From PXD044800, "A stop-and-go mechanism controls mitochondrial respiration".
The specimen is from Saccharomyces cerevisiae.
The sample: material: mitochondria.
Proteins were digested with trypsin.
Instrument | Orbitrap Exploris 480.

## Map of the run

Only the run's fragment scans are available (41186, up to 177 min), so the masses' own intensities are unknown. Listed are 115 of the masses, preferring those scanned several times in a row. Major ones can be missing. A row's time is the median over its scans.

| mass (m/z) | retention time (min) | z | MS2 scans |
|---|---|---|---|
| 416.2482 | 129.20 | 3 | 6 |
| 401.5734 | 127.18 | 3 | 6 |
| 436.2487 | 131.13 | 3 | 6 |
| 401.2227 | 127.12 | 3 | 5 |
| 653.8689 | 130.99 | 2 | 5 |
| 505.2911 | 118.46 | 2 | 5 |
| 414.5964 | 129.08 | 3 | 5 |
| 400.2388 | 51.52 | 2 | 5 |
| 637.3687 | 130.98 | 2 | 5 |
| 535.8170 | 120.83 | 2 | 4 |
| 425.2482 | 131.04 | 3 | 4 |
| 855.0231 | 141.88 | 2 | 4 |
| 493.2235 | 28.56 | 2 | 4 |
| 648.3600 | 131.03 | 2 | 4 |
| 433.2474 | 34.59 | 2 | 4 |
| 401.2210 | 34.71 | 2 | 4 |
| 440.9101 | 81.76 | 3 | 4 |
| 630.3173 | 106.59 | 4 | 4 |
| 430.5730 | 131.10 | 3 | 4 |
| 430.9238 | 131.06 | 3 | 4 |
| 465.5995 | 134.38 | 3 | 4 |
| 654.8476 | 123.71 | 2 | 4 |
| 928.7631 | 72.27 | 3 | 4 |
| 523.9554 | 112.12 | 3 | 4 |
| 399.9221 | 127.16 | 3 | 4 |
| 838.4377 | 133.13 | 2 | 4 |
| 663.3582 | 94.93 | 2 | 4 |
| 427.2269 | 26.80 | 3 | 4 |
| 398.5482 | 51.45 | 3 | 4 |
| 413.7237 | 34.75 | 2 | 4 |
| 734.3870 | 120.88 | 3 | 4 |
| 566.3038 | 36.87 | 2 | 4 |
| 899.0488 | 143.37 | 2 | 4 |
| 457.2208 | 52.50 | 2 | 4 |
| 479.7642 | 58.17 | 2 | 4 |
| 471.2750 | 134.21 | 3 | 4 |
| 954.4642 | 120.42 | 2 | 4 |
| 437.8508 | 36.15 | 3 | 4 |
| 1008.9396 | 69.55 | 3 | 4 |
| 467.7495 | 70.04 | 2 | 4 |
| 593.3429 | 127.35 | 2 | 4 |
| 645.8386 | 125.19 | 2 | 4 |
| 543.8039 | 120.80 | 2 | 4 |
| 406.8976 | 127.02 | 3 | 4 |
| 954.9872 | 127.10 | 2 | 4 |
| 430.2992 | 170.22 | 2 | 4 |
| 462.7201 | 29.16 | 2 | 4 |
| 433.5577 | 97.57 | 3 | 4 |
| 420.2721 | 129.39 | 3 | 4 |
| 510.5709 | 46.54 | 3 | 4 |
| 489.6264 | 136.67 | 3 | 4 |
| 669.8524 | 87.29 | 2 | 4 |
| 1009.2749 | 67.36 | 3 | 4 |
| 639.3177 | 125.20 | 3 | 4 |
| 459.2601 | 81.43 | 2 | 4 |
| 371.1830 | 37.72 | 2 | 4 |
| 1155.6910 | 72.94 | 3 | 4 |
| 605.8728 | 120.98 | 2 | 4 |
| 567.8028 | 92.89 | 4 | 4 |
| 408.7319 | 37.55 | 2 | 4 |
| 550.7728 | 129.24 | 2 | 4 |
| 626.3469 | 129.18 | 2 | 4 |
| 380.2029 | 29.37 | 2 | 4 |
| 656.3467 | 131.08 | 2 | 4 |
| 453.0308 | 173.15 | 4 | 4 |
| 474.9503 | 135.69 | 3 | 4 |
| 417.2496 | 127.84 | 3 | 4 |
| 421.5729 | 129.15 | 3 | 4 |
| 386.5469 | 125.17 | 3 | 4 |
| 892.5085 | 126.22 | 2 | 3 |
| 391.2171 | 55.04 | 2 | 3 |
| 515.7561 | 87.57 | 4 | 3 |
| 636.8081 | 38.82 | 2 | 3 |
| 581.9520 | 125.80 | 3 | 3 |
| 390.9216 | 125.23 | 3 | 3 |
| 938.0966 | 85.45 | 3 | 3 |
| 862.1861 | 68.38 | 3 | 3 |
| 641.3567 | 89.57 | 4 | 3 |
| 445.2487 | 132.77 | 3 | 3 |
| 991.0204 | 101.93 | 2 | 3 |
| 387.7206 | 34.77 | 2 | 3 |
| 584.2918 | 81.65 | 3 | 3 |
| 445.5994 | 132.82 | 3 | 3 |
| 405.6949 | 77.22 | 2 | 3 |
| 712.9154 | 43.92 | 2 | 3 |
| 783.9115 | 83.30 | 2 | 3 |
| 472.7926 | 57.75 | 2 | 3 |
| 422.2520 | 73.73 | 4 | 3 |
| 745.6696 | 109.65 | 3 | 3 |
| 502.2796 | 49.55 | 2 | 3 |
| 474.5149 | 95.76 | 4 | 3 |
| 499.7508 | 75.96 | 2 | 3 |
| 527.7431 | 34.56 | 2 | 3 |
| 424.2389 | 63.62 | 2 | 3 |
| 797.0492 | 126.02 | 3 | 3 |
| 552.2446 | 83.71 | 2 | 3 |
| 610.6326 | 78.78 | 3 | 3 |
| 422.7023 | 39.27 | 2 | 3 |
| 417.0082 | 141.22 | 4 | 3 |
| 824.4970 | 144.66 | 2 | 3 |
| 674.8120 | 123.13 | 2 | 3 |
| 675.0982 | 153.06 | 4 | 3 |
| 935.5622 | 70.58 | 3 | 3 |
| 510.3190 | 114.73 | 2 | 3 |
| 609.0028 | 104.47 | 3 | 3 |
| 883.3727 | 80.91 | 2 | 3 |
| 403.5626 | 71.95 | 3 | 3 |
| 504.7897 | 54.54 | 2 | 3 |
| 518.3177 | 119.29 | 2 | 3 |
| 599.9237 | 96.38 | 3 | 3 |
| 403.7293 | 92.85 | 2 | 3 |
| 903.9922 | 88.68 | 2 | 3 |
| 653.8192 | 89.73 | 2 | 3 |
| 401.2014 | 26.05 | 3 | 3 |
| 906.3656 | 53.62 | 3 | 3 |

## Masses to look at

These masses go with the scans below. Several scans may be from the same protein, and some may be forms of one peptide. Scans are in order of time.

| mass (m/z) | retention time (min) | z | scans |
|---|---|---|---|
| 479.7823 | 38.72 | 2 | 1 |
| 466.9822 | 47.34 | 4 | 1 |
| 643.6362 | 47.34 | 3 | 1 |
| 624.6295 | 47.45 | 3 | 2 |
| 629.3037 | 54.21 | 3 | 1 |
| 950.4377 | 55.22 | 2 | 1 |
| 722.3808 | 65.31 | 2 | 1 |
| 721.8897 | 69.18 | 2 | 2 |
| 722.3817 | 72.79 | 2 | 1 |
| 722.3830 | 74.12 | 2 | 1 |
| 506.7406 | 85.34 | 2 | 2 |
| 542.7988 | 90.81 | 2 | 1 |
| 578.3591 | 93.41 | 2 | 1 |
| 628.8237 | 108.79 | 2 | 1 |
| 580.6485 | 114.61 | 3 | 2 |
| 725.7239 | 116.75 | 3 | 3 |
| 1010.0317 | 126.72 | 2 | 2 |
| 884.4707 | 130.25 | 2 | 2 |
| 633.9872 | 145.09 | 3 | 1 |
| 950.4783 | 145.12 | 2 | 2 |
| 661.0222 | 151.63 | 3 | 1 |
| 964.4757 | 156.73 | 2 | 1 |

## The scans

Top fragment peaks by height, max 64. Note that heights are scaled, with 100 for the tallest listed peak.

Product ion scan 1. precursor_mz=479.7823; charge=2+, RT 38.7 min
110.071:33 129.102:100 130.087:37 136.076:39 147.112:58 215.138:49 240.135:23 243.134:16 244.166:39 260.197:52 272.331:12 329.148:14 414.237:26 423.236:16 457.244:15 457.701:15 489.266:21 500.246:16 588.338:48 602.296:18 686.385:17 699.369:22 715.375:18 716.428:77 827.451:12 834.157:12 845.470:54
Suggested sequence: IEKVNDLK - 0.99
What each peak is: 129.10 y1-H2O | 716.43 y6 | 147.11 y1 | 845.47 y7 | 260.20 y2 | 215.14 a2 | 588.34 y5 | 130.09 y1-NH3 | 414.24 y7-H2O²⁺ | 699.37 b6 | 489.27 y4 | 423.24 y7²⁺ | 243.13 b2 | 827.45 y7-H2O

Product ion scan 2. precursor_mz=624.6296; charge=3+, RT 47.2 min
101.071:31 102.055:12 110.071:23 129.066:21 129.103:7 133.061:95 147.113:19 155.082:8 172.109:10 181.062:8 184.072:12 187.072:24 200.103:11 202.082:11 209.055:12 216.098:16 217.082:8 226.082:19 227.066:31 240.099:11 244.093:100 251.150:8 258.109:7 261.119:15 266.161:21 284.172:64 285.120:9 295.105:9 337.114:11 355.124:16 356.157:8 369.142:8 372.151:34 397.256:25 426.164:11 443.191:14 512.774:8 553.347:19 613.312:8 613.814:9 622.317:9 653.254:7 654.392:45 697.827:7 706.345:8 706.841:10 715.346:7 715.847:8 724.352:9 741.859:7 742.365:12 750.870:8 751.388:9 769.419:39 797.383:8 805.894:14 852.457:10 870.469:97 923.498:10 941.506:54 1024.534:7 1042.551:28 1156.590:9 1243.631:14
Suggested sequence: DQQAGESNTATDTGVIHK - 0.99
What each peak is: 244.09 b2 | 870.47 y8 | 284.17 y2 | 941.51 y9 | 654.39 y6 | 769.42 y7 | 372.15 b3 | 101.07 Imm-Q | 227.07 b2-NH3 | 1042.55 y10 | 397.26 y3 | 187.07 internal GE | 110.07 Imm-H | 266.16 y2-H2O | 129.07 internal AG | 226.08 b2-H2O | 553.35 y5 | 147.11 y1 | 216.10 a2 | 355.12 b3-NH3 | 805.89 y16-H2O²⁺ | 443.19 b4 | 1243.63 y12 | 184.07 internal SN-H2O | 742.37 y15-H2O²⁺+i | 102.06 Imm-E | 200.10 internal QA | 202.08 internal SN | 240.10 internal AGE-H2O | 426.16 b4-NH3 | 923.50 y9-H2O | 172.11 internal QA-CO | 852.46 y8-H2O | 706.84 y14-NH3²⁺ | 622.32 y12²⁺ | 1156.59 y11 | 613.81 y12-H2O²⁺+i | 512.77 y10-H2O²⁺ | 613.31 y12-H2O²⁺ | 706.35 y14-H2O²⁺ | 715.85 y14²⁺+i | 750.87 y15²⁺ | 217.08 internal ES | 251.15 internal IH | 715.35 y14²⁺ | 741.86 y15-H2O²⁺ | 129.10 y1-H2O | 1024.53 y10-H2O | 258.11 internal AGE

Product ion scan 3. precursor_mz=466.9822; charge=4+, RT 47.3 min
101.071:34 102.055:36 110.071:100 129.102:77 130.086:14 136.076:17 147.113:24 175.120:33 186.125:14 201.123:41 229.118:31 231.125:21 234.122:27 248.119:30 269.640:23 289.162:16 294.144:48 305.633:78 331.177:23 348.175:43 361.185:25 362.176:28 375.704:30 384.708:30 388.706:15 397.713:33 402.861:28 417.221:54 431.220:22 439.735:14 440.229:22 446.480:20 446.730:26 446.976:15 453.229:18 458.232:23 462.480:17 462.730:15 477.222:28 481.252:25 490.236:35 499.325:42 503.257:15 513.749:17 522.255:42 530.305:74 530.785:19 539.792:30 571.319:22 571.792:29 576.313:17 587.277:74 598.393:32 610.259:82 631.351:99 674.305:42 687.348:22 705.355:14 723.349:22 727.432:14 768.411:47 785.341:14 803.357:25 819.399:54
Suggested sequence: (fo)-GSGKHDLVM(ox)QHTLQNR - 0.80; else GS(fo)GKHDLVM(ox)QHTLQNR - 0.05; else something else - 0.15
The fragments leave the site open.
What each peak is (best match): 110.07 Imm-H | 631.35 y5 | 610.26 b6 | 305.63 b6²⁺ | 530.31 y4 | 417.22 y3 | 768.41 y6 | 522.26 y8²⁺ | 201.12 internal DL-CO | 101.07 Imm-Q | 175.12 y1 | 229.12 internal DL | 248.12 b5²⁺ | 539.79 y9-CH4SO²⁺ | 375.70 y6-H2O²⁺ | 384.71 y6²⁺ | 571.79 y9²⁺ | 477.22 b5-H2O | 362.18 b7²⁺ | 440.23 y7-NH3²⁺ | 723.35 b7 | 462.48 p-H2O⁴⁺ | 513.75 y8-NH3²⁺ | 289.16 y2 | 503.26 y12³⁺ | 462.73 p-NH3⁴⁺ | 186.13 internal GK | 439.74 y7-H2O²⁺

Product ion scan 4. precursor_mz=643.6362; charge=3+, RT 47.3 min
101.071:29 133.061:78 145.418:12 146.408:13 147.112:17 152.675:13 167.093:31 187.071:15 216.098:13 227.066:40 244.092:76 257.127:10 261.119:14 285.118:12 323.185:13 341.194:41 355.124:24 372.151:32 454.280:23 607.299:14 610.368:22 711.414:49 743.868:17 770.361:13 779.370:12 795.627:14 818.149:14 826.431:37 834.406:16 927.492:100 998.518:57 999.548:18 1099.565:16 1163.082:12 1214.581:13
Compared with scan 2, this peptide measures about 57.02 Da heavier. The peaks in common include that scan's b2, b3 and y1. Shifted by that mass: that scan's y2 to 341.19, y3 to 454.28, y5 to 610.37, y6 to 711.41, y7 to 826.43.
Suggested sequence: DQQAGESNTATDTGVIH(cam)K - 0.90
What each peak is: 927.49 y8 | 244.09 b2 | 998.52 y9 | 711.41 y6 | 341.19 y2 | 227.07 b2-NH3 | 826.43 y7 | 372.15 b3 | 101.07 Imm-Q | 355.12 b3-NH3 | 454.28 y3 | 610.37 y5 | 147.11 y1 | 743.87 y14²⁺ | 1099.57 y10 | 834.41 y16-H2O²⁺ | 187.07 internal GE | 216.10 a2 | 770.36 y15-H2O²⁺ | 323.19 y2-H2O | 779.37 y15²⁺

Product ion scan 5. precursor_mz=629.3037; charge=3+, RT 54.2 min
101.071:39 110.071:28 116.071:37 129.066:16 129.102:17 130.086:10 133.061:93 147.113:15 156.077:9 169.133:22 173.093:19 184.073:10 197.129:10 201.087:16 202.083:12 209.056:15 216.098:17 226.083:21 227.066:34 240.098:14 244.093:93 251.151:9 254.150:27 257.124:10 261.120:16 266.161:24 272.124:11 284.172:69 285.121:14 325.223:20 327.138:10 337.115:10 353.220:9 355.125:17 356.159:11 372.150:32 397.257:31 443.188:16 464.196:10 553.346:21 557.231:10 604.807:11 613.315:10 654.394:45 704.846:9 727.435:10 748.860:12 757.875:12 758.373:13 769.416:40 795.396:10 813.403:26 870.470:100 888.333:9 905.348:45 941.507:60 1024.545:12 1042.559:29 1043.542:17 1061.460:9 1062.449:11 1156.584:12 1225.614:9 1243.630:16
Against scan 2, this peptide measures about 14.02 Da heavier. Shared peaks include scan 2's y3, y5, y6, y7, y8, y9, y10 and y12. Shifted by that mass, divided by the ion's charge: scan 2's y15²⁺ to 757.88.
Suggested sequence: DQQAGE(me)SNTATDTGVIHK - 0.85; else something else - 0.15
What each peak is: 870.47 y8 | 244.09 b2 | 284.17 y2 | 941.51 y9 | 654.39 y6 | 769.42 y7 | 101.07 Imm-Q | 227.07 b2-NH3 | 372.15 b3 | 397.26 y3 | 1042.56 y10 | 110.07 Imm-H | 266.16 y2-H2O | 553.35 y5 | 226.08 b2-H2O | 173.09 internal TA | 129.10 y1-H2O | 355.13 b3-NH3 | 216.10 a2 | 1243.63 y12 | 443.19 b4 | 129.07 internal AG | 201.09 internal GE(me) | 147.11 y1 | 758.37 y15²⁺+i | 202.08 internal SN | 1024.55 y10-H2O | 757.88 y15²⁺ | 272.12 internal AGE(me) | 130.09 y1-NH3 | 184.07 internal SN-H2O | 257.12 internal QQ | 613.32 y12-H2O²⁺ | 1225.61 y12-H2O | 251.15 internal IH

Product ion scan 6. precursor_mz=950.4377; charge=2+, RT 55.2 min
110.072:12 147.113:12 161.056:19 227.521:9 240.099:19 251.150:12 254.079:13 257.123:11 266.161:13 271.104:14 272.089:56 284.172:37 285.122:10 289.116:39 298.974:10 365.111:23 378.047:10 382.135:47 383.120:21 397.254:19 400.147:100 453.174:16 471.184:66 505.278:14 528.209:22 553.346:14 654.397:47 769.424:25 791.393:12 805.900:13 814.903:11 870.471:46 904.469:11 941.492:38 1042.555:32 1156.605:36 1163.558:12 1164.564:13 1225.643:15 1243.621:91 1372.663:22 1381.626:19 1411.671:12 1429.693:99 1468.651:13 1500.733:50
Relative to scan 2, this peptide measures about 27.99 Da heavier. Shared peaks include scan 2's y3, y5, y6, y7, y8, y10, y11 and y12. Shifted by that mass: that scan's b2 to 272.09, b3 to 400.15, b4 to 471.18.
Suggested sequence: (fo)-DQQAGESNTATDTGVIHK - 0.85; else something else - 0.15
What each peak is: 400.15 b3 | 1429.69 y14 | 1243.62 y12 | 471.18 b4 | 272.09 b2 | 1500.73 y15 | 382.14 b3-H2O | 654.40 y6 | 870.47 y8 | 284.17 y2 | 1156.61 y11 | 1042.56 y10 | 769.42 y7 | 528.21 b5 | 1372.66 y13 | 383.12 b3-NH3 | 397.25 y3 | 453.17 b4-H2O | 553.35 y5 | 805.90 y16-H2O²⁺ | 254.08 b2-H2O | 266.16 y2-H2O | 147.11 y1 | 1411.67 y14-H2O | 251.15 internal IH | 110.07 Imm-H | 257.12 internal QQ | 814.90 y16²⁺

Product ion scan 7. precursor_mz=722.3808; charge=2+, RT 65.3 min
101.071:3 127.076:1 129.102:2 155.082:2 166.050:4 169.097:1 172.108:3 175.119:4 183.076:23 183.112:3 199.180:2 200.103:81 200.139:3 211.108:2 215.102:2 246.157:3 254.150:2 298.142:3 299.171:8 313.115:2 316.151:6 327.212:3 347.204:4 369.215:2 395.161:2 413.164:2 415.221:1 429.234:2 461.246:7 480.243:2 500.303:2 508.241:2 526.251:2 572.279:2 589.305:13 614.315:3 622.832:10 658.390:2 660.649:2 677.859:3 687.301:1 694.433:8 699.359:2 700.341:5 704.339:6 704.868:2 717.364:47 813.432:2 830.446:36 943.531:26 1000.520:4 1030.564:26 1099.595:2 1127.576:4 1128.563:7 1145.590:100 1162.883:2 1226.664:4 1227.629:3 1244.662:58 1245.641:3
Suggested sequence: AQVN(deam)SLIQQNTAR - 0.99
What each peak is: 1145.59 y10 | 200.10 b2 | 1244.66 y11 | 717.36 y6 | 830.45 y7 | 1030.56 y9 | 943.53 y8 | 183.08 b2-NH3 | 589.31 y5 | 622.83 y11²⁺ | 299.17 b3 | 1128.56 y10-NH3 | 461.25 y4 | 316.15 internal N(deam)SL | 700.34 y6-NH3 | 1127.58 y10-H2O | 175.12 y1 | 347.20 y3 | 677.86 y12-H2O²⁺ | 298.14 internal N(deam)SL-H2O | 1227.63 y11-NH3 | 246.16 y2 | 172.11 a2 | 614.32 b6 | 101.07 Imm-Q | 572.28 y5-NH3 | 429.23 internal N(deam)SLI | 699.36 y6-H2O | 215.10 internal VN(deam) | 415.22 internal VN(deam)SL

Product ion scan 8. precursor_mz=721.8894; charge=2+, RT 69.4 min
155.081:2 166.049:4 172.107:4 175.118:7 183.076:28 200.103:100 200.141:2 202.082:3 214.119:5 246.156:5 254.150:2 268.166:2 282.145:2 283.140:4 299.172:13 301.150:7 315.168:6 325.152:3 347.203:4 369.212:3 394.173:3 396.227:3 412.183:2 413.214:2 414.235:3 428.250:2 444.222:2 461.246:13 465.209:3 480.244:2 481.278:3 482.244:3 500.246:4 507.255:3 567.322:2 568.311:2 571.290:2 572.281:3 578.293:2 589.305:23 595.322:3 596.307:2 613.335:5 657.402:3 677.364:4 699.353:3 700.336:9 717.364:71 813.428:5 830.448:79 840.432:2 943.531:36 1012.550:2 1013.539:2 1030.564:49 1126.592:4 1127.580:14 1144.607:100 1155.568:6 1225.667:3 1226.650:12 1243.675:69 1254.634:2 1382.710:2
Relative to scan 7, the neutral mass is about 0.98 Da lighter. The peaks in common include scan 7's y2, y3, y4, y5, y6, y7, y8 and y9. Shifted by that mass: scan 7's b6 to 613.34, y10 to 1144.61, y11 to 1243.68.
Suggested sequence: AQVNSLIQQNTAR - 0.99
What each peak is: 1144.61 y10 | 200.10 b2 | 830.45 y7 | 717.36 y6 | 1243.68 y11 | 1030.56 y9 | 943.53 y8 | 183.08 b2-NH3 | 589.31 y5 | 1127.58 y10-NH3 | 299.17 b3 | 461.25 y4 | 1226.65 y11-NH3 | 700.34 y6-NH3 | 301.15 internal VNS | 175.12 y1 | 315.17 internal NSL | 613.34 b6 | 246.16 y2 | 813.43 y7-NH3 | 214.12 internal VN | 1126.59 y10-H2O | 347.20 y3 | 283.14 internal VNS-H2O | 172.11 a2 | 677.36 y12-H2O²⁺ | 500.25 b5 | 699.35 y6-H2O | 595.32 b6-H2O | 202.08 internal NS | 572.28 y5-NH3 | 1225.67 y11-H2O | 414.24 internal VNSL | 571.29 y5-H2O | 1012.55 y9-H2O | 1013.54 y9-NH3 | 596.31 b6-NH3 | 413.21 b4 | 428.25 internal NSLI | 282.15 b3-NH3 | 444.22 y4-NH3

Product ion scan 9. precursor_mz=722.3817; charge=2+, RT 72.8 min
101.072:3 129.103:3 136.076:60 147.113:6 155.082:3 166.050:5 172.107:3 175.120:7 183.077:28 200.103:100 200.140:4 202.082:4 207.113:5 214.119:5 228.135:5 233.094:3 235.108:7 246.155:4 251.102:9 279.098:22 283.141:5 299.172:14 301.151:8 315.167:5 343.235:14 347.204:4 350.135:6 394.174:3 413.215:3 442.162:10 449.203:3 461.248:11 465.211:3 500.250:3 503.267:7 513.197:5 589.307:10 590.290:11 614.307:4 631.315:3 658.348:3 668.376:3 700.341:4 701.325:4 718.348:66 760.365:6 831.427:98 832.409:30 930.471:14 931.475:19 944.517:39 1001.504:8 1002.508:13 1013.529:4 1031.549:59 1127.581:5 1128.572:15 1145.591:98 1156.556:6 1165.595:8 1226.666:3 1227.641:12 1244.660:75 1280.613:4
Same precursor as scan 7, but 7 min later. A modification may sit on another residue here, which would move the fragments between the two sites. Recurring here: scan 7's b2, b3, y1, y2, y3, y4, y10 and y11.
Suggested sequence: AQVNSLIQQ(deam)NTAR - 0.65; else AQVNSLIQ(deam)QNTAR - 0.30
The fragments leave the site open.
What each peak is (best match): 200.10 b2 | 1145.59 y10 | 831.43 y7 | 1244.66 y11 | 718.35 y6 | 1031.55 y9 | 944.52 y8 | 183.08 b2-NH3 | 1128.57 y10-NH3 | 299.17 b3 | 1227.64 y11-NH3 | 590.29 y5 | 461.25 y4 | 301.15 internal VNS | 175.12 y1 | 283.14 internal VNS-H2O | 1127.58 y10-H2O | 315.17 internal NSL | 214.12 internal VN | 228.14 internal QV | 700.34 y6-H2O | 701.33 y6-NH3 | 202.08 internal NS | 200.14 internal QV-CO | 246.16 y2 | 347.20 y3 | 1013.53 y9-H2O | 101.07 Imm-Q | 500.25 b5 | 413.22 b4 | 172.11 a2

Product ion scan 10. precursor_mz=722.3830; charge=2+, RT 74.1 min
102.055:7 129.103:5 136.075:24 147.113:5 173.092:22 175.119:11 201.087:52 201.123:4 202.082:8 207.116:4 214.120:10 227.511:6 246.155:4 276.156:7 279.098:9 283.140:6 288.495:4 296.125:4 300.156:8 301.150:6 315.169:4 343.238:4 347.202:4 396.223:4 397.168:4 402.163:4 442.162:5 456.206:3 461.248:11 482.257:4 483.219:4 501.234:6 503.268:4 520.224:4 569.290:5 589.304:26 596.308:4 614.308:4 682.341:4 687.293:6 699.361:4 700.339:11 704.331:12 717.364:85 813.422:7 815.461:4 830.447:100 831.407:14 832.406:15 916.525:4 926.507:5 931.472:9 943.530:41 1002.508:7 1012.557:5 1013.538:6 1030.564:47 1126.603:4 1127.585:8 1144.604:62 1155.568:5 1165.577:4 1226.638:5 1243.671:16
The same precursor as scan 7, but 9 min later. A modification may sit on another residue here, which would move the fragments between the two sites. Recurring here: scan 7's y2, y3, y4, y5, y6, y7, y8 and y9.
Suggested sequence: AQ(deam)VNSLIQQNTAR - 0.98
What each peak is: 830.45 y7 | 717.36 y6 | 1144.60 y10 | 201.09 b2 | 1030.56 y9 | 943.53 y8 | 589.30 y5 | 173.09 a2 | 1243.67 y11 | 700.34 y6-NH3 | 175.12 y1 | 461.25 y4 | 214.12 internal VN | 1127.59 y10-NH3 | 202.08 internal NS | 300.16 b3 | 813.42 y7-NH3 | 1013.54 y9-NH3 | 301.15 internal VNS | 283.14 internal VNS-H2O | 501.23 b5 | 926.51 y8-NH3 | 1226.64 y11-NH3 | 1012.56 y9-H2O | 246.16 y2 | 397.17 b4-NH3 | 614.31 b6 | 699.36 y6-H2O | 483.22 b5-H2O | 596.31 b6-H2O | 1126.60 y10-H2O | 201.12 internal SL | 347.20 y3

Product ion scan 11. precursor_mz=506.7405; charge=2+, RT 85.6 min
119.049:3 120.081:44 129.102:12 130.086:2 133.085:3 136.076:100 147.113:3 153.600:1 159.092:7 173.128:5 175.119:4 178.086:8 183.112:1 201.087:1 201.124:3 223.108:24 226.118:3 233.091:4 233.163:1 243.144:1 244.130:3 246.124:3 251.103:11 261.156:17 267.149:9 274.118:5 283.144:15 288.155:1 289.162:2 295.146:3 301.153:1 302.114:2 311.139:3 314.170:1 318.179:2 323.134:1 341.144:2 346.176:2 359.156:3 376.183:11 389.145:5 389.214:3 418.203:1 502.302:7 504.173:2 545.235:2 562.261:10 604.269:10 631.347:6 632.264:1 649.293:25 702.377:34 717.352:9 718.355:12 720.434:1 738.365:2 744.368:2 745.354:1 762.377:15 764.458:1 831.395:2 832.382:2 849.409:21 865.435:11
Suggested sequence: YSLSWDNK - 0.99
What each peak is: 136.08 Imm-Y | 649.29 y5 | 223.11 a2 | 849.41 y7 | 261.16 y2 | 762.38 y6 | 129.10 y1-H2O | 251.10 b2 | 376.18 y3 | 562.26 y4 | 159.09 Imm-W | 389.15 internal SWD | 173.13 internal SL-CO | 274.12 internal SW | 233.09 b2-H2O | 244.13 y2-NH3 | 201.12 internal SL | 147.11 y1 | 246.12 internal SW-CO | 359.16 y3-NH3 | 831.40 y7-H2O | 130.09 y1-NH3 | 346.18 b3-H2O | 302.11 internal WD | 832.38 y7-NH3 | 744.37 y6-H2O | 545.24 y4-NH3 | 745.35 y6-NH3 | 183.11 internal SL-H2O | 243.14 y2-H2O | 632.26 y5-NH3 | 288.16 internal SLS

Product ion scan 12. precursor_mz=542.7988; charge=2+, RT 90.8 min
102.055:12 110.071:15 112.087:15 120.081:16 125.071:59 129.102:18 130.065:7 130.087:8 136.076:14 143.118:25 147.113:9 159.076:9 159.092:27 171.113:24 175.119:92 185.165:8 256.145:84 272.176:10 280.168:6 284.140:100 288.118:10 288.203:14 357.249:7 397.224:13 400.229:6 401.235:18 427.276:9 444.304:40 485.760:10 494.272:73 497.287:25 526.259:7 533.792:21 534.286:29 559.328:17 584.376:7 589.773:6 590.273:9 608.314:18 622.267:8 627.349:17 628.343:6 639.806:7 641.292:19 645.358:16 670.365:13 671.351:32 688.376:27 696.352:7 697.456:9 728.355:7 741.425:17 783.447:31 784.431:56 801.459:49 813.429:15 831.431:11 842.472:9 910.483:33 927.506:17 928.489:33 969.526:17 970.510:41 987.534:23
Suggested sequence: PWIEDLRR - 0.99
What each peak is: 284.14 b2 | 175.12 y1 | 256.15 a2 | 494.27 y7²⁺ | 784.43 y6-NH3 | 801.46 y6 | 970.51 y7-NH3 | 444.30 y3 | 910.48 b7 | 671.35 y5-NH3 | 783.45 y6-H2O | 534.29 p-NH3²⁺ | 159.09 Imm-W | 688.38 y5 | 987.53 y7 | 533.79 p-H2O²⁺ | 641.29 b5 | 401.24 y6²⁺ | 559.33 y4 | 969.53 y7-H2O | 112.09 Imm-R-NH3 | 670.37 y5-H2O | 397.22 b3 | 102.06 Imm-E | 485.76 y7-NH3²⁺ | 427.28 y3-NH3 | 526.26 b4 | 280.17 y4²⁺

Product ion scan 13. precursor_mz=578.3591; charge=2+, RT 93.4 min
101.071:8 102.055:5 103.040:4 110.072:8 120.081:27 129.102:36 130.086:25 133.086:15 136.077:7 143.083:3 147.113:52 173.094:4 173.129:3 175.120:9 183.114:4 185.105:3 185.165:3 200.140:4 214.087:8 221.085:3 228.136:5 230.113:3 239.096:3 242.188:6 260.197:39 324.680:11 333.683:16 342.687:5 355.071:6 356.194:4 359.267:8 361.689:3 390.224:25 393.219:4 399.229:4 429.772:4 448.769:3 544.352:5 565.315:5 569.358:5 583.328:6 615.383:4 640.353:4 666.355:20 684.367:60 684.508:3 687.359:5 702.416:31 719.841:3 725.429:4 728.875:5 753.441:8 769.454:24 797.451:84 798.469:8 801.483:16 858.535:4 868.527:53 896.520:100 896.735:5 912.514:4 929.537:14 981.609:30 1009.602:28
Suggested sequence: (fo)-RLPSTTIVIK - 0.80; else something else - 0.20
What each peak is: 896.52 b8 | 797.45 b7 | 684.37 b6 | 868.53 a8 | 147.11 y1 | 260.20 y2 | 129.10 y1-H2O | 981.61 a9 | 1009.60 b9 | 390.22 b7-H2O²⁺ | 130.09 y1-NH3 | 769.45 a7 | 666.36 b6-H2O | 333.68 b6-H2O²⁺ | 359.27 y3 | 242.19 y2-H2O | 342.69 b6²⁺ | 565.32 b5-H2O | 569.36 p-H2O²⁺ | 858.54 y8 | 399.23 b7²⁺ | 429.77 y8²⁺ | 448.77 b8²⁺ | 185.11 b1

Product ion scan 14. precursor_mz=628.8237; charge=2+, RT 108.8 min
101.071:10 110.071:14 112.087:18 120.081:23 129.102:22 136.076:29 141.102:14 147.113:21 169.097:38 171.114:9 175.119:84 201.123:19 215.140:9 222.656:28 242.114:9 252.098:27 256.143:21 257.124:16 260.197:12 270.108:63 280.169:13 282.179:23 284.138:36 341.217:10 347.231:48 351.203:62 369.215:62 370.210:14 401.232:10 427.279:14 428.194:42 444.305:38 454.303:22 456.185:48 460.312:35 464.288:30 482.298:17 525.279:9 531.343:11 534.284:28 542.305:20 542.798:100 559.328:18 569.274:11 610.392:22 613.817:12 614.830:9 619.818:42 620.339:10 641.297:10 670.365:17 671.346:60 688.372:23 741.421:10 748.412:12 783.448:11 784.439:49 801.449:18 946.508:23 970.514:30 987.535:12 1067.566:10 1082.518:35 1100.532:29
Relative to scan 12, the neutral mass is about 172.05 Da heavier. The peaks in common include scan 12's y1, y3, y4, y5, y6, y6²⁺ and y7. Shifted by that mass: that scan's b2 to 456.19 (b4 here), b3 to 569.27 (b5 here), b7 to 1082.52 (b9 here).
Suggested sequence: (fo)-GSPWIEDLRR - 0.90
What each peak is: 542.80 y8²⁺ | 175.12 y1 | 270.11 b3 | 671.35 y5-NH3 | 784.44 y6-NH3 | 456.19 b4 | 619.82 p-H2O²⁺ | 428.19 a4 | 444.31 y3 | 284.14 internal PW | 1082.52 b9 | 970.51 y7-NH3 | 534.28 y8-NH3²⁺ | 252.10 b3-H2O | 688.37 y5 | 256.14 internal PW-CO | 542.31 y4-NH3 | 112.09 Imm-R-NH3 | 801.45 y6 | 559.33 y4 | 670.37 y5-H2O | 427.28 y3-NH3 | 987.54 y7 | 569.27 b5 | 783.45 y6-H2O | 401.23 y6²⁺ | 641.30 internal PWIED | 1067.57 y8-NH3 | 242.11 a3

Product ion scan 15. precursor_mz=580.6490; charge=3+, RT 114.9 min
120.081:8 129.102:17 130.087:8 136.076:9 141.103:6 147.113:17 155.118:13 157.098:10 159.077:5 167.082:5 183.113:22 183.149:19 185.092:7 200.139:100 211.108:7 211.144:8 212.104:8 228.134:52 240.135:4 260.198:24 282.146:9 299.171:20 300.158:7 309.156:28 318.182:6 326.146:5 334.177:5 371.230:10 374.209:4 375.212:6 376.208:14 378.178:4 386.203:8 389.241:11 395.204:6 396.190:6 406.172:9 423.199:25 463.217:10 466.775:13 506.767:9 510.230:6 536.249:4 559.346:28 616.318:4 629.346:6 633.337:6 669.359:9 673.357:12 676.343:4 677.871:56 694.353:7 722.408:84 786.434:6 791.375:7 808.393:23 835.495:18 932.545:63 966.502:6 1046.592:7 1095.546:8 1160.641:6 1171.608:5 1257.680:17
Suggested sequence: NLASPPNNPIYGLELK - 0.99
What each peak is: 200.14 a2 | 722.41 y6 | 932.55 y8 | 677.87 y12²⁺ | 228.13 b2 | 559.35 y5 | 309.16 internal PPN | 423.20 internal PPNN | 260.20 y2 | 808.39 b8 | 299.17 b3 | 183.15 internal PI-CO | 835.50 y7 | 129.10 y1-H2O | 147.11 y1 | 1257.68 y11 | 466.78 y8²⁺ | 673.36 internal PIYGLE | 389.24 y3 | 463.22 internal YGLE | 157.10 internal SP-CO | 371.23 y3-H2O | 136.08 Imm-Y | 282.15 b3-NH3 | 669.36 y12-NH3²⁺ | 130.09 y1-NH3 | 386.20 b4 | 212.10 internal PN | 211.14 internal PI | 300.16 internal GLE | 211.11 b2-NH3 | 1046.59 y9 | 694.35 b7 | 185.09 internal SP | 791.38 b8-NH3 | 629.35 y11²⁺ | 633.34 internal PPNNPI | 1160.64 y10 | 396.19 internal SPPN | 326.15 internal PNN | 159.08 internal AS | 334.18 internal IYG | 167.08 internal SP-H2O | 374.21 internal PIY | 676.34 b7-H2O

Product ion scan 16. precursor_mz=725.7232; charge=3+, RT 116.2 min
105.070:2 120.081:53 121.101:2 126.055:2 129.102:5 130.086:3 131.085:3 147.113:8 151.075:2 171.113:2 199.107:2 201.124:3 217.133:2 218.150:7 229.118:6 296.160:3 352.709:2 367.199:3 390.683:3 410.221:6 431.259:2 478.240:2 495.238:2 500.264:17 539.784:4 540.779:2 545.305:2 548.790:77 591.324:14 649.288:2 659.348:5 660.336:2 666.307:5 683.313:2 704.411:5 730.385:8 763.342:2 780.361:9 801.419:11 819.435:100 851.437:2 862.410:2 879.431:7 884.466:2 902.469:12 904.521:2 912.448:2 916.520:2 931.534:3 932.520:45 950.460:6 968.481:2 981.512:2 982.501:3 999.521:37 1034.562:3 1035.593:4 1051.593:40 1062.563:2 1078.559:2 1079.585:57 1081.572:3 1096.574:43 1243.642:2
Suggested sequence: RYGTIIDIFPPTAANNNVAK - 0.99
What each peak is: 819.44 b7 | 548.79 y11²⁺ | 1079.59 b9 | 120.08 Imm-F | 932.52 b8 | 1096.57 y11 | 1051.59 a9 | 999.52 y10 | 500.26 y10²⁺ | 591.32 b5 | 902.47 y9 | 801.42 y8 | 730.39 y7 | 147.11 y1 | 218.15 y2 | 229.12 internal ID | 410.22 b7²⁺ | 704.41 b6 | 659.35 y6 | 129.10 y1-H2O | 539.78 y11-H2O²⁺ | 982.50 y10-NH3 | 201.12 y2-NH3 | 130.09 y1-NH3 | 296.16 internal PPT | 367.20 internal PPTA | 478.24 b4 | 545.31 y5 | 1078.56 y11-H2O | 981.51 y10-H2O | 199.11 internal PT | 904.52 a8 | 884.47 y9-H2O | 171.11 internal VA | 1243.64 y12 | 1062.56 b9-NH3 | 352.71 b6²⁺ | 431.26 y4

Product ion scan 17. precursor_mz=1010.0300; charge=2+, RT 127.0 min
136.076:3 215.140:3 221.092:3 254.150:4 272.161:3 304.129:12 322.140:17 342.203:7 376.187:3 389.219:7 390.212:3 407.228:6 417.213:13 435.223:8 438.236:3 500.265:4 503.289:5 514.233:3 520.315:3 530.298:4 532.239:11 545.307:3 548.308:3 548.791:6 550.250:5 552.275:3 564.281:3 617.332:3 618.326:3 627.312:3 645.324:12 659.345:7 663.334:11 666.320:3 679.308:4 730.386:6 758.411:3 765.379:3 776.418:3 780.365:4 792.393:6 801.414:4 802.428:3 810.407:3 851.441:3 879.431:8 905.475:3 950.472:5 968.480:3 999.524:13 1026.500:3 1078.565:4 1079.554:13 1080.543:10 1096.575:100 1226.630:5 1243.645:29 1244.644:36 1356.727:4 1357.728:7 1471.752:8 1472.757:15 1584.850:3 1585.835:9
Compared with scan 16, this peptide measures about 156.10 Da lighter. The peaks in common include scan 16's y6, y7, y8, y10, y10²⁺, y11, y11²⁺ and y12. Moved by the same mass: that scan's b4 to 322.14 (b3 here), b5 to 435.22 (b4 here), b6 to 548.31 (b5 here), b7 to 663.33 (b6 here), b8 to 776.42 (b7 here).
Suggested sequence: YGTIIDIFPPTAANNNVAK - 0.99
What each peak is: 1096.58 y11 | 1244.64 y12+i | 1243.65 y12 | 322.14 b3 | 999.52 y10 | 1079.55 y11-NH3 | 417.21 b4-H2O | 304.13 b3-H2O | 645.32 b6-H2O | 663.33 b6 | 1471.75 y14 | 435.22 b4 | 342.20 internal IID | 659.35 y6 | 407.23 a4 | 730.39 y7 | 548.79 y11²⁺ | 254.15 internal GTI-H2O | 530.30 b5-H2O | 1356.73 y13 | 500.27 y10²⁺ | 801.41 y8 | 1078.57 y11-H2O | 1584.85 y15 | 221.09 b2 | 520.32 a5 | 758.41 b7-H2O | 905.48 b8-H2O | 215.14 internal TI | 545.31 y5 | 376.19 internal DIF | 272.16 internal GTI | 438.24 internal PPTAA | 552.28 internal PPTAAN | 776.42 b7 | 136.08 Imm-Y | 548.31 b5

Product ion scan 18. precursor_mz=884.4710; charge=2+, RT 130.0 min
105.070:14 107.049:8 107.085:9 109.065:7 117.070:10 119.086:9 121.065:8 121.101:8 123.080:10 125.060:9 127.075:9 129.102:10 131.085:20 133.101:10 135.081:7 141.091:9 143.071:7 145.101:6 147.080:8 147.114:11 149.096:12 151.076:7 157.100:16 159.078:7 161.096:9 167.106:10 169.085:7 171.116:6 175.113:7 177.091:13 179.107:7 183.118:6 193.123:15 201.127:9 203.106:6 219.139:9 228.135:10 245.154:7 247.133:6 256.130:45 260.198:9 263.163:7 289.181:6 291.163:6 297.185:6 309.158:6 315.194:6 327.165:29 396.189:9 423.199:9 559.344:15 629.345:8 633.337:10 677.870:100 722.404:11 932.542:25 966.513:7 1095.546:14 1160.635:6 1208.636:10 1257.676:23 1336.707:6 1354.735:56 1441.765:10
Compared with scan 15, the neutral mass is about 28.00 Da heavier. The peaks in common include scan 15's y2, y5, y6, y8, y10, y11, y11²⁺ and y12²⁺. Moved by the same mass: that scan's b2 to 256.13, b3 to 327.17.
Suggested sequence: (fo)-NLASPPNNPIYGLELK - 0.75; else something else - 0.25
What each peak is: 677.87 y12²⁺ | 1354.74 y12 | 256.13 b2 | 327.17 b3 | 932.54 y8 | 1257.68 y11 | 559.34 y5 | 147.11 y1 | 722.40 y6 | 129.10 y1-H2O | 228.14 a2 | 1441.77 y13 | 633.34 internal PPNNPI | 396.19 b4-H2O | 423.20 internal PPNN | 260.20 y2 | 629.35 y11²⁺ | 309.16 b3-H2O | 1160.64 y10 | 1336.71 y12-H2O

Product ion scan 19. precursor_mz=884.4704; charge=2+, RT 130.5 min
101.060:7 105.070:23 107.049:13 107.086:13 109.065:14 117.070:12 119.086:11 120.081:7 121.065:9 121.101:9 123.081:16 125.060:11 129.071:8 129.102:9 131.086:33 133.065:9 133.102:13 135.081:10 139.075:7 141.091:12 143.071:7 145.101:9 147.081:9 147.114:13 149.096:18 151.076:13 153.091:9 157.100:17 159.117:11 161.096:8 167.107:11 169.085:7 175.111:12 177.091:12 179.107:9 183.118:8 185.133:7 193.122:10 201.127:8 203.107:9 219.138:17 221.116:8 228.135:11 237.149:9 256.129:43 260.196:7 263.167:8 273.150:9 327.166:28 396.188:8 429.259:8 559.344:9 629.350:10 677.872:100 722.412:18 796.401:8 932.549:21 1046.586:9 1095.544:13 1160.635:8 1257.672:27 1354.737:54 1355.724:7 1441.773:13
Against scan 15, this peptide measures about 28.00 Da heavier. Recurring here: that scan's y5, y6, y8, y9, y10, y11, y11²⁺ and y12²⁺. Moved by the same mass: that scan's b2 to 256.13, b3 to 327.17.
Suggested sequence: (fo)-NLASPPNNPIYGLELK - 0.85; else something else - 0.15
What each peak is: 677.87 y12²⁺ | 1354.74 y12 | 256.13 b2 | 327.17 b3 | 1257.67 y11 | 932.55 y8 | 722.41 y6 | 1441.77 y13 | 147.11 y1 | 228.14 a2 | 629.35 y11²⁺ | 1046.59 y9 | 559.34 y5 | 129.10 y1-H2O | 396.19 b4-H2O | 1160.64 y10 | 260.20 y2

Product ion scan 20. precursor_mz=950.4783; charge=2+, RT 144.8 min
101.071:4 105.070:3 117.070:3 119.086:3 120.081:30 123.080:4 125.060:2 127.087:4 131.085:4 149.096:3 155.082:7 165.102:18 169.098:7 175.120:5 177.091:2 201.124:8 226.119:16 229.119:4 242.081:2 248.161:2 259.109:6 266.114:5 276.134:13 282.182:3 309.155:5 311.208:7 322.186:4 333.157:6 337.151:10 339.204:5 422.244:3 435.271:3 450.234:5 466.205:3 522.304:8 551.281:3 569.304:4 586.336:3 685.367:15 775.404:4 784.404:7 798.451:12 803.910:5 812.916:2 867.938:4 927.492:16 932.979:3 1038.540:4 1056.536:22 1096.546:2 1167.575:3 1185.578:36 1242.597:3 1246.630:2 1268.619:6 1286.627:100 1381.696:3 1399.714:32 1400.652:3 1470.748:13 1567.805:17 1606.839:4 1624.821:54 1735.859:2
Suggested sequence: FQGPALTEEEIYSLFR - 0.99
What each peak is: 1286.63 y10 | 1624.82 y14 | 1185.58 y9 | 1399.71 y11 | 120.08 Imm-F | 1056.54 y8 | 1567.81 y13 | 927.49 y7 | 226.12 internal GPA | 685.37 y5 | 276.13 b2 | 1470.75 y12 | 798.45 y6 | 522.30 y4 | 201.12 internal SL | 169.10 internal PA | 155.08 internal GP | 784.40 y13²⁺ | 333.16 b3 | 259.11 b2-NH3 | 1268.62 y10-H2O | 175.12 y1 | 339.20 internal GPAL | 803.91 y14-H2O²⁺ | 101.07 Imm-Q | 867.94 y15-H2O²⁺ | 322.19 y2 | 127.09 internal GP-CO | 775.40 y13-H2O²⁺ | 282.18 internal PAL | 1167.58 y9-H2O | 1381.70 y11-H2O | 435.27 y3 | 812.92 y14²⁺ | 1735.86 y15-NH3

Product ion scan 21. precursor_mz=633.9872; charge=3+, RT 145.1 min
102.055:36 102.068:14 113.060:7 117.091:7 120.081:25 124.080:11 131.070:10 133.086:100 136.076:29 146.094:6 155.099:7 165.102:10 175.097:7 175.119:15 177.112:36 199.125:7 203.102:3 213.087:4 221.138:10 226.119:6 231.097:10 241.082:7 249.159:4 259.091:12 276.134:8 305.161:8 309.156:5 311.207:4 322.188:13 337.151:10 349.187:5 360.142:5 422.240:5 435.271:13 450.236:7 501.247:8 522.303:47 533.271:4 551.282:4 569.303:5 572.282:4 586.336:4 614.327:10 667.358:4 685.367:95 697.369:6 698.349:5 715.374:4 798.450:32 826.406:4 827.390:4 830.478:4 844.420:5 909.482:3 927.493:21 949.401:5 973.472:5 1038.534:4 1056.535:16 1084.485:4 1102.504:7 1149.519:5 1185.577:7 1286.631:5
The same neutral mass as scan 20, in a different charge state and at about the same time. Recurring here: scan 20's y3, y4, y5, y6, y7, y8, y9 and y10.
Suggested sequence: FQGPALTEEEIYSLFR - 0.99
What each peak is: 685.37 y5 | 522.30 y4 | 102.06 Imm-E | 798.45 y6 | 136.08 Imm-Y | 120.08 Imm-F | 927.49 y7 | 1056.54 y8 | 175.12 y1 | 322.19 y2 | 435.27 y3 | 259.09 internal EE | 614.33 b6 | 231.10 internal TE | 276.13 b2 | 501.25 b5 | 305.16 a3 | 1185.58 y9 | 1102.50 b10 | 241.08 internal EE-H2O | 697.37 b7-H2O | 226.12 internal GPA | 844.42 b8 | 698.35 b7-NH3 | 360.14 internal TEE | 1286.63 y10 | 827.39 b8-NH3 | 1084.49 b10-H2O | 586.34 a6 | 667.36 y5-H2O | 213.09 internal TE-H2O | 1038.53 y8-H2O | 826.41 b8-H2O | 715.37 b7 | 203.10 internal TE-CO | 909.48 y7-H2O

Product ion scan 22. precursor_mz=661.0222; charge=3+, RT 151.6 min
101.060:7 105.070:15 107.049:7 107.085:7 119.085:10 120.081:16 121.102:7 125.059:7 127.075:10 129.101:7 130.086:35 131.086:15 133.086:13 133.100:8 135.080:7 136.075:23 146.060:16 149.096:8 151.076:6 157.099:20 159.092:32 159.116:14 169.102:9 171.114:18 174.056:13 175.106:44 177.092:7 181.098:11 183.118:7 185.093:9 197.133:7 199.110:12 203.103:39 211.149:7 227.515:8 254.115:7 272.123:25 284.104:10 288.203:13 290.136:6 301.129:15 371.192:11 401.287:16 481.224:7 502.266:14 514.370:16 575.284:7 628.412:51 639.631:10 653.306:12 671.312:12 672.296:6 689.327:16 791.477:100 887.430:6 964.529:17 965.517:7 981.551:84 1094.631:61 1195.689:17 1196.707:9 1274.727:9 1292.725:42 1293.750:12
Suggested sequence: TTSVWNPTLW(kyn)YNLLLR - 0.90
What each peak is: 791.48 y6 | 981.55 y7 | 1094.63 y8 | 628.41 y5 | 175.11 a2 | 1292.73 y10 | 203.10 b2 | 159.09 Imm-W | 272.12 b3-H2O | 136.08 Imm-Y | 1195.69 y9 | 964.53 y7-NH3 | 401.29 y3 | 689.33 b6 | 514.37 y4 | 301.13 internal WN | 502.27 internal PTLW(kyn) | 288.20 y2 | 671.31 b6-H2O | 371.19 b4-H2O | 185.09 b2-H2O | 1274.73 y10-H2O | 575.28 b5 | 887.43 b8 | 290.14 b3 | 672.30 b6-NH3

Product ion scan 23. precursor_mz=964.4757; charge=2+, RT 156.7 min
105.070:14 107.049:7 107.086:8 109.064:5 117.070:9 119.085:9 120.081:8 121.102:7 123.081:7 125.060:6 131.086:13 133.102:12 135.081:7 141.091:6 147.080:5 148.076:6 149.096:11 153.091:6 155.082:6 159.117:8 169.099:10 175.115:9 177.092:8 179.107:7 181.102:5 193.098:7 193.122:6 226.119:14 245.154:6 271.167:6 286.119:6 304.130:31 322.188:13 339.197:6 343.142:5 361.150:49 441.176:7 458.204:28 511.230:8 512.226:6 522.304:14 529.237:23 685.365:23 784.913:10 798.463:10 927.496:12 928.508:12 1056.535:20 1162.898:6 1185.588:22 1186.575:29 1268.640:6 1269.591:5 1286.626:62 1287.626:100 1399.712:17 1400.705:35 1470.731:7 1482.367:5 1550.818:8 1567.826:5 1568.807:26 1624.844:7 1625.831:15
Compared with scan 20, this peptide measures about 27.99 Da heavier. The peaks in common include scan 20's y7, y8, y9, y10, y11, y12, y13 and y14. Shifted by that mass: that scan's b2 to 304.13, b3 to 361.15.
Suggested sequence: (fo)-FQGPALTEEEIYSLFR - 0.80; else something else - 0.20
What each peak is: 1286.63 y10 | 361.15 b3 | 304.13 b2 | 458.20 b4 | 529.24 b5 | 685.37 y5 | 1185.59 y9 | 1056.54 y8 | 1399.71 y11 | 226.12 internal GPA | 522.30 y4 | 322.19 y2 | 928.51 y7+i | 927.50 y7 | 169.10 internal PA | 798.46 y6 | 120.08 Imm-F | 511.23 b5-H2O | 441.18 b4-NH3 | 1624.84 y14 | 1470.73 y12 | 148.08 a1 | 155.08 internal GP | 286.12 b2-H2O | 1567.83 y13 | 343.14 b3-H2O | 1269.59 y10-NH3

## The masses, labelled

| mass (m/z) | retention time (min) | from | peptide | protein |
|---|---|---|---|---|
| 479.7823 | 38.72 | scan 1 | IEKVNDLK | YME2 |
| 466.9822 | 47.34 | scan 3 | (fo)-GSGKHDLVM(ox)QHTLQNR (site uncertain) | YME2 |
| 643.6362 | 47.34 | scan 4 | DQQAGESNTATDTGVIH(cam)K | YME2 |
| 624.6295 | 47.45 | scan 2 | DQQAGESNTATDTGVIHK | YME2 |
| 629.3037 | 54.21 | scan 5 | DQQAGE(me)SNTATDTGVIHK | YME2 |
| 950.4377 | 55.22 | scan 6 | (fo)-DQQAGESNTATDTGVIHK | YME2 |
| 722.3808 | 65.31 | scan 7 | AQVN(deam)SLIQQNTAR | YME2 |
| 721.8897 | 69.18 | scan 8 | AQVNSLIQQNTAR | YME2 |
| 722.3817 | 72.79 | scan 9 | AQVNSLIQQ(deam)NTAR (site uncertain) | YME2 |
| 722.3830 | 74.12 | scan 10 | AQ(deam)VNSLIQQNTAR | YME2 |
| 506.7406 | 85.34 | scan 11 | YSLSWDNK | YME2 |
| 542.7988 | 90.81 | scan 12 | PWIEDLRR | YME2 |
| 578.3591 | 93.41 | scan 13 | (fo)-RLPSTTIVIK (uncertain) | YME2, if the peptide is right |
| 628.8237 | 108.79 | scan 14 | (fo)-GSPWIEDLRR | YME2 |
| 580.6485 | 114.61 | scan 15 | NLASPPNNPIYGLELK | YME2 |
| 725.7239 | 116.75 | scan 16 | RYGTIIDIFPPTAANNNVAK | YME2 |
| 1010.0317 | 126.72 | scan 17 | YGTIIDIFPPTAANNNVAK | YME2 |
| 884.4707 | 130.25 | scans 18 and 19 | (fo)-NLASPPNNPIYGLELK | YME2 |
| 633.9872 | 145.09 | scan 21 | FQGPALTEEEIYSLFR | YME2 |
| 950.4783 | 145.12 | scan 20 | FQGPALTEEEIYSLFR | YME2 |
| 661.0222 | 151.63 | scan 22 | TTSVWNPTLW(kyn)YNLLLR | YME2 |
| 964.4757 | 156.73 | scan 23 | (fo)-FQGPALTEEEIYSLFR (uncertain) | YME2, if the peptide is right |

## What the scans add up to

- Scans 1, 2, 3, 4, 5, 6, 7, 8, 9, 10, 11, 12, 14, 15, 16, 17, 19, 20, 21 and 22: 12 peptides of Mitochondrial escape protein 2 (YME2, P32843). These scans cover residues 53-70, 86-101, 114-129, 153-165, 185-194, 204-239, 321-328, 365-372 and 390-405 of its 850 residues. Scans 13, 18 and 23 may belong here too.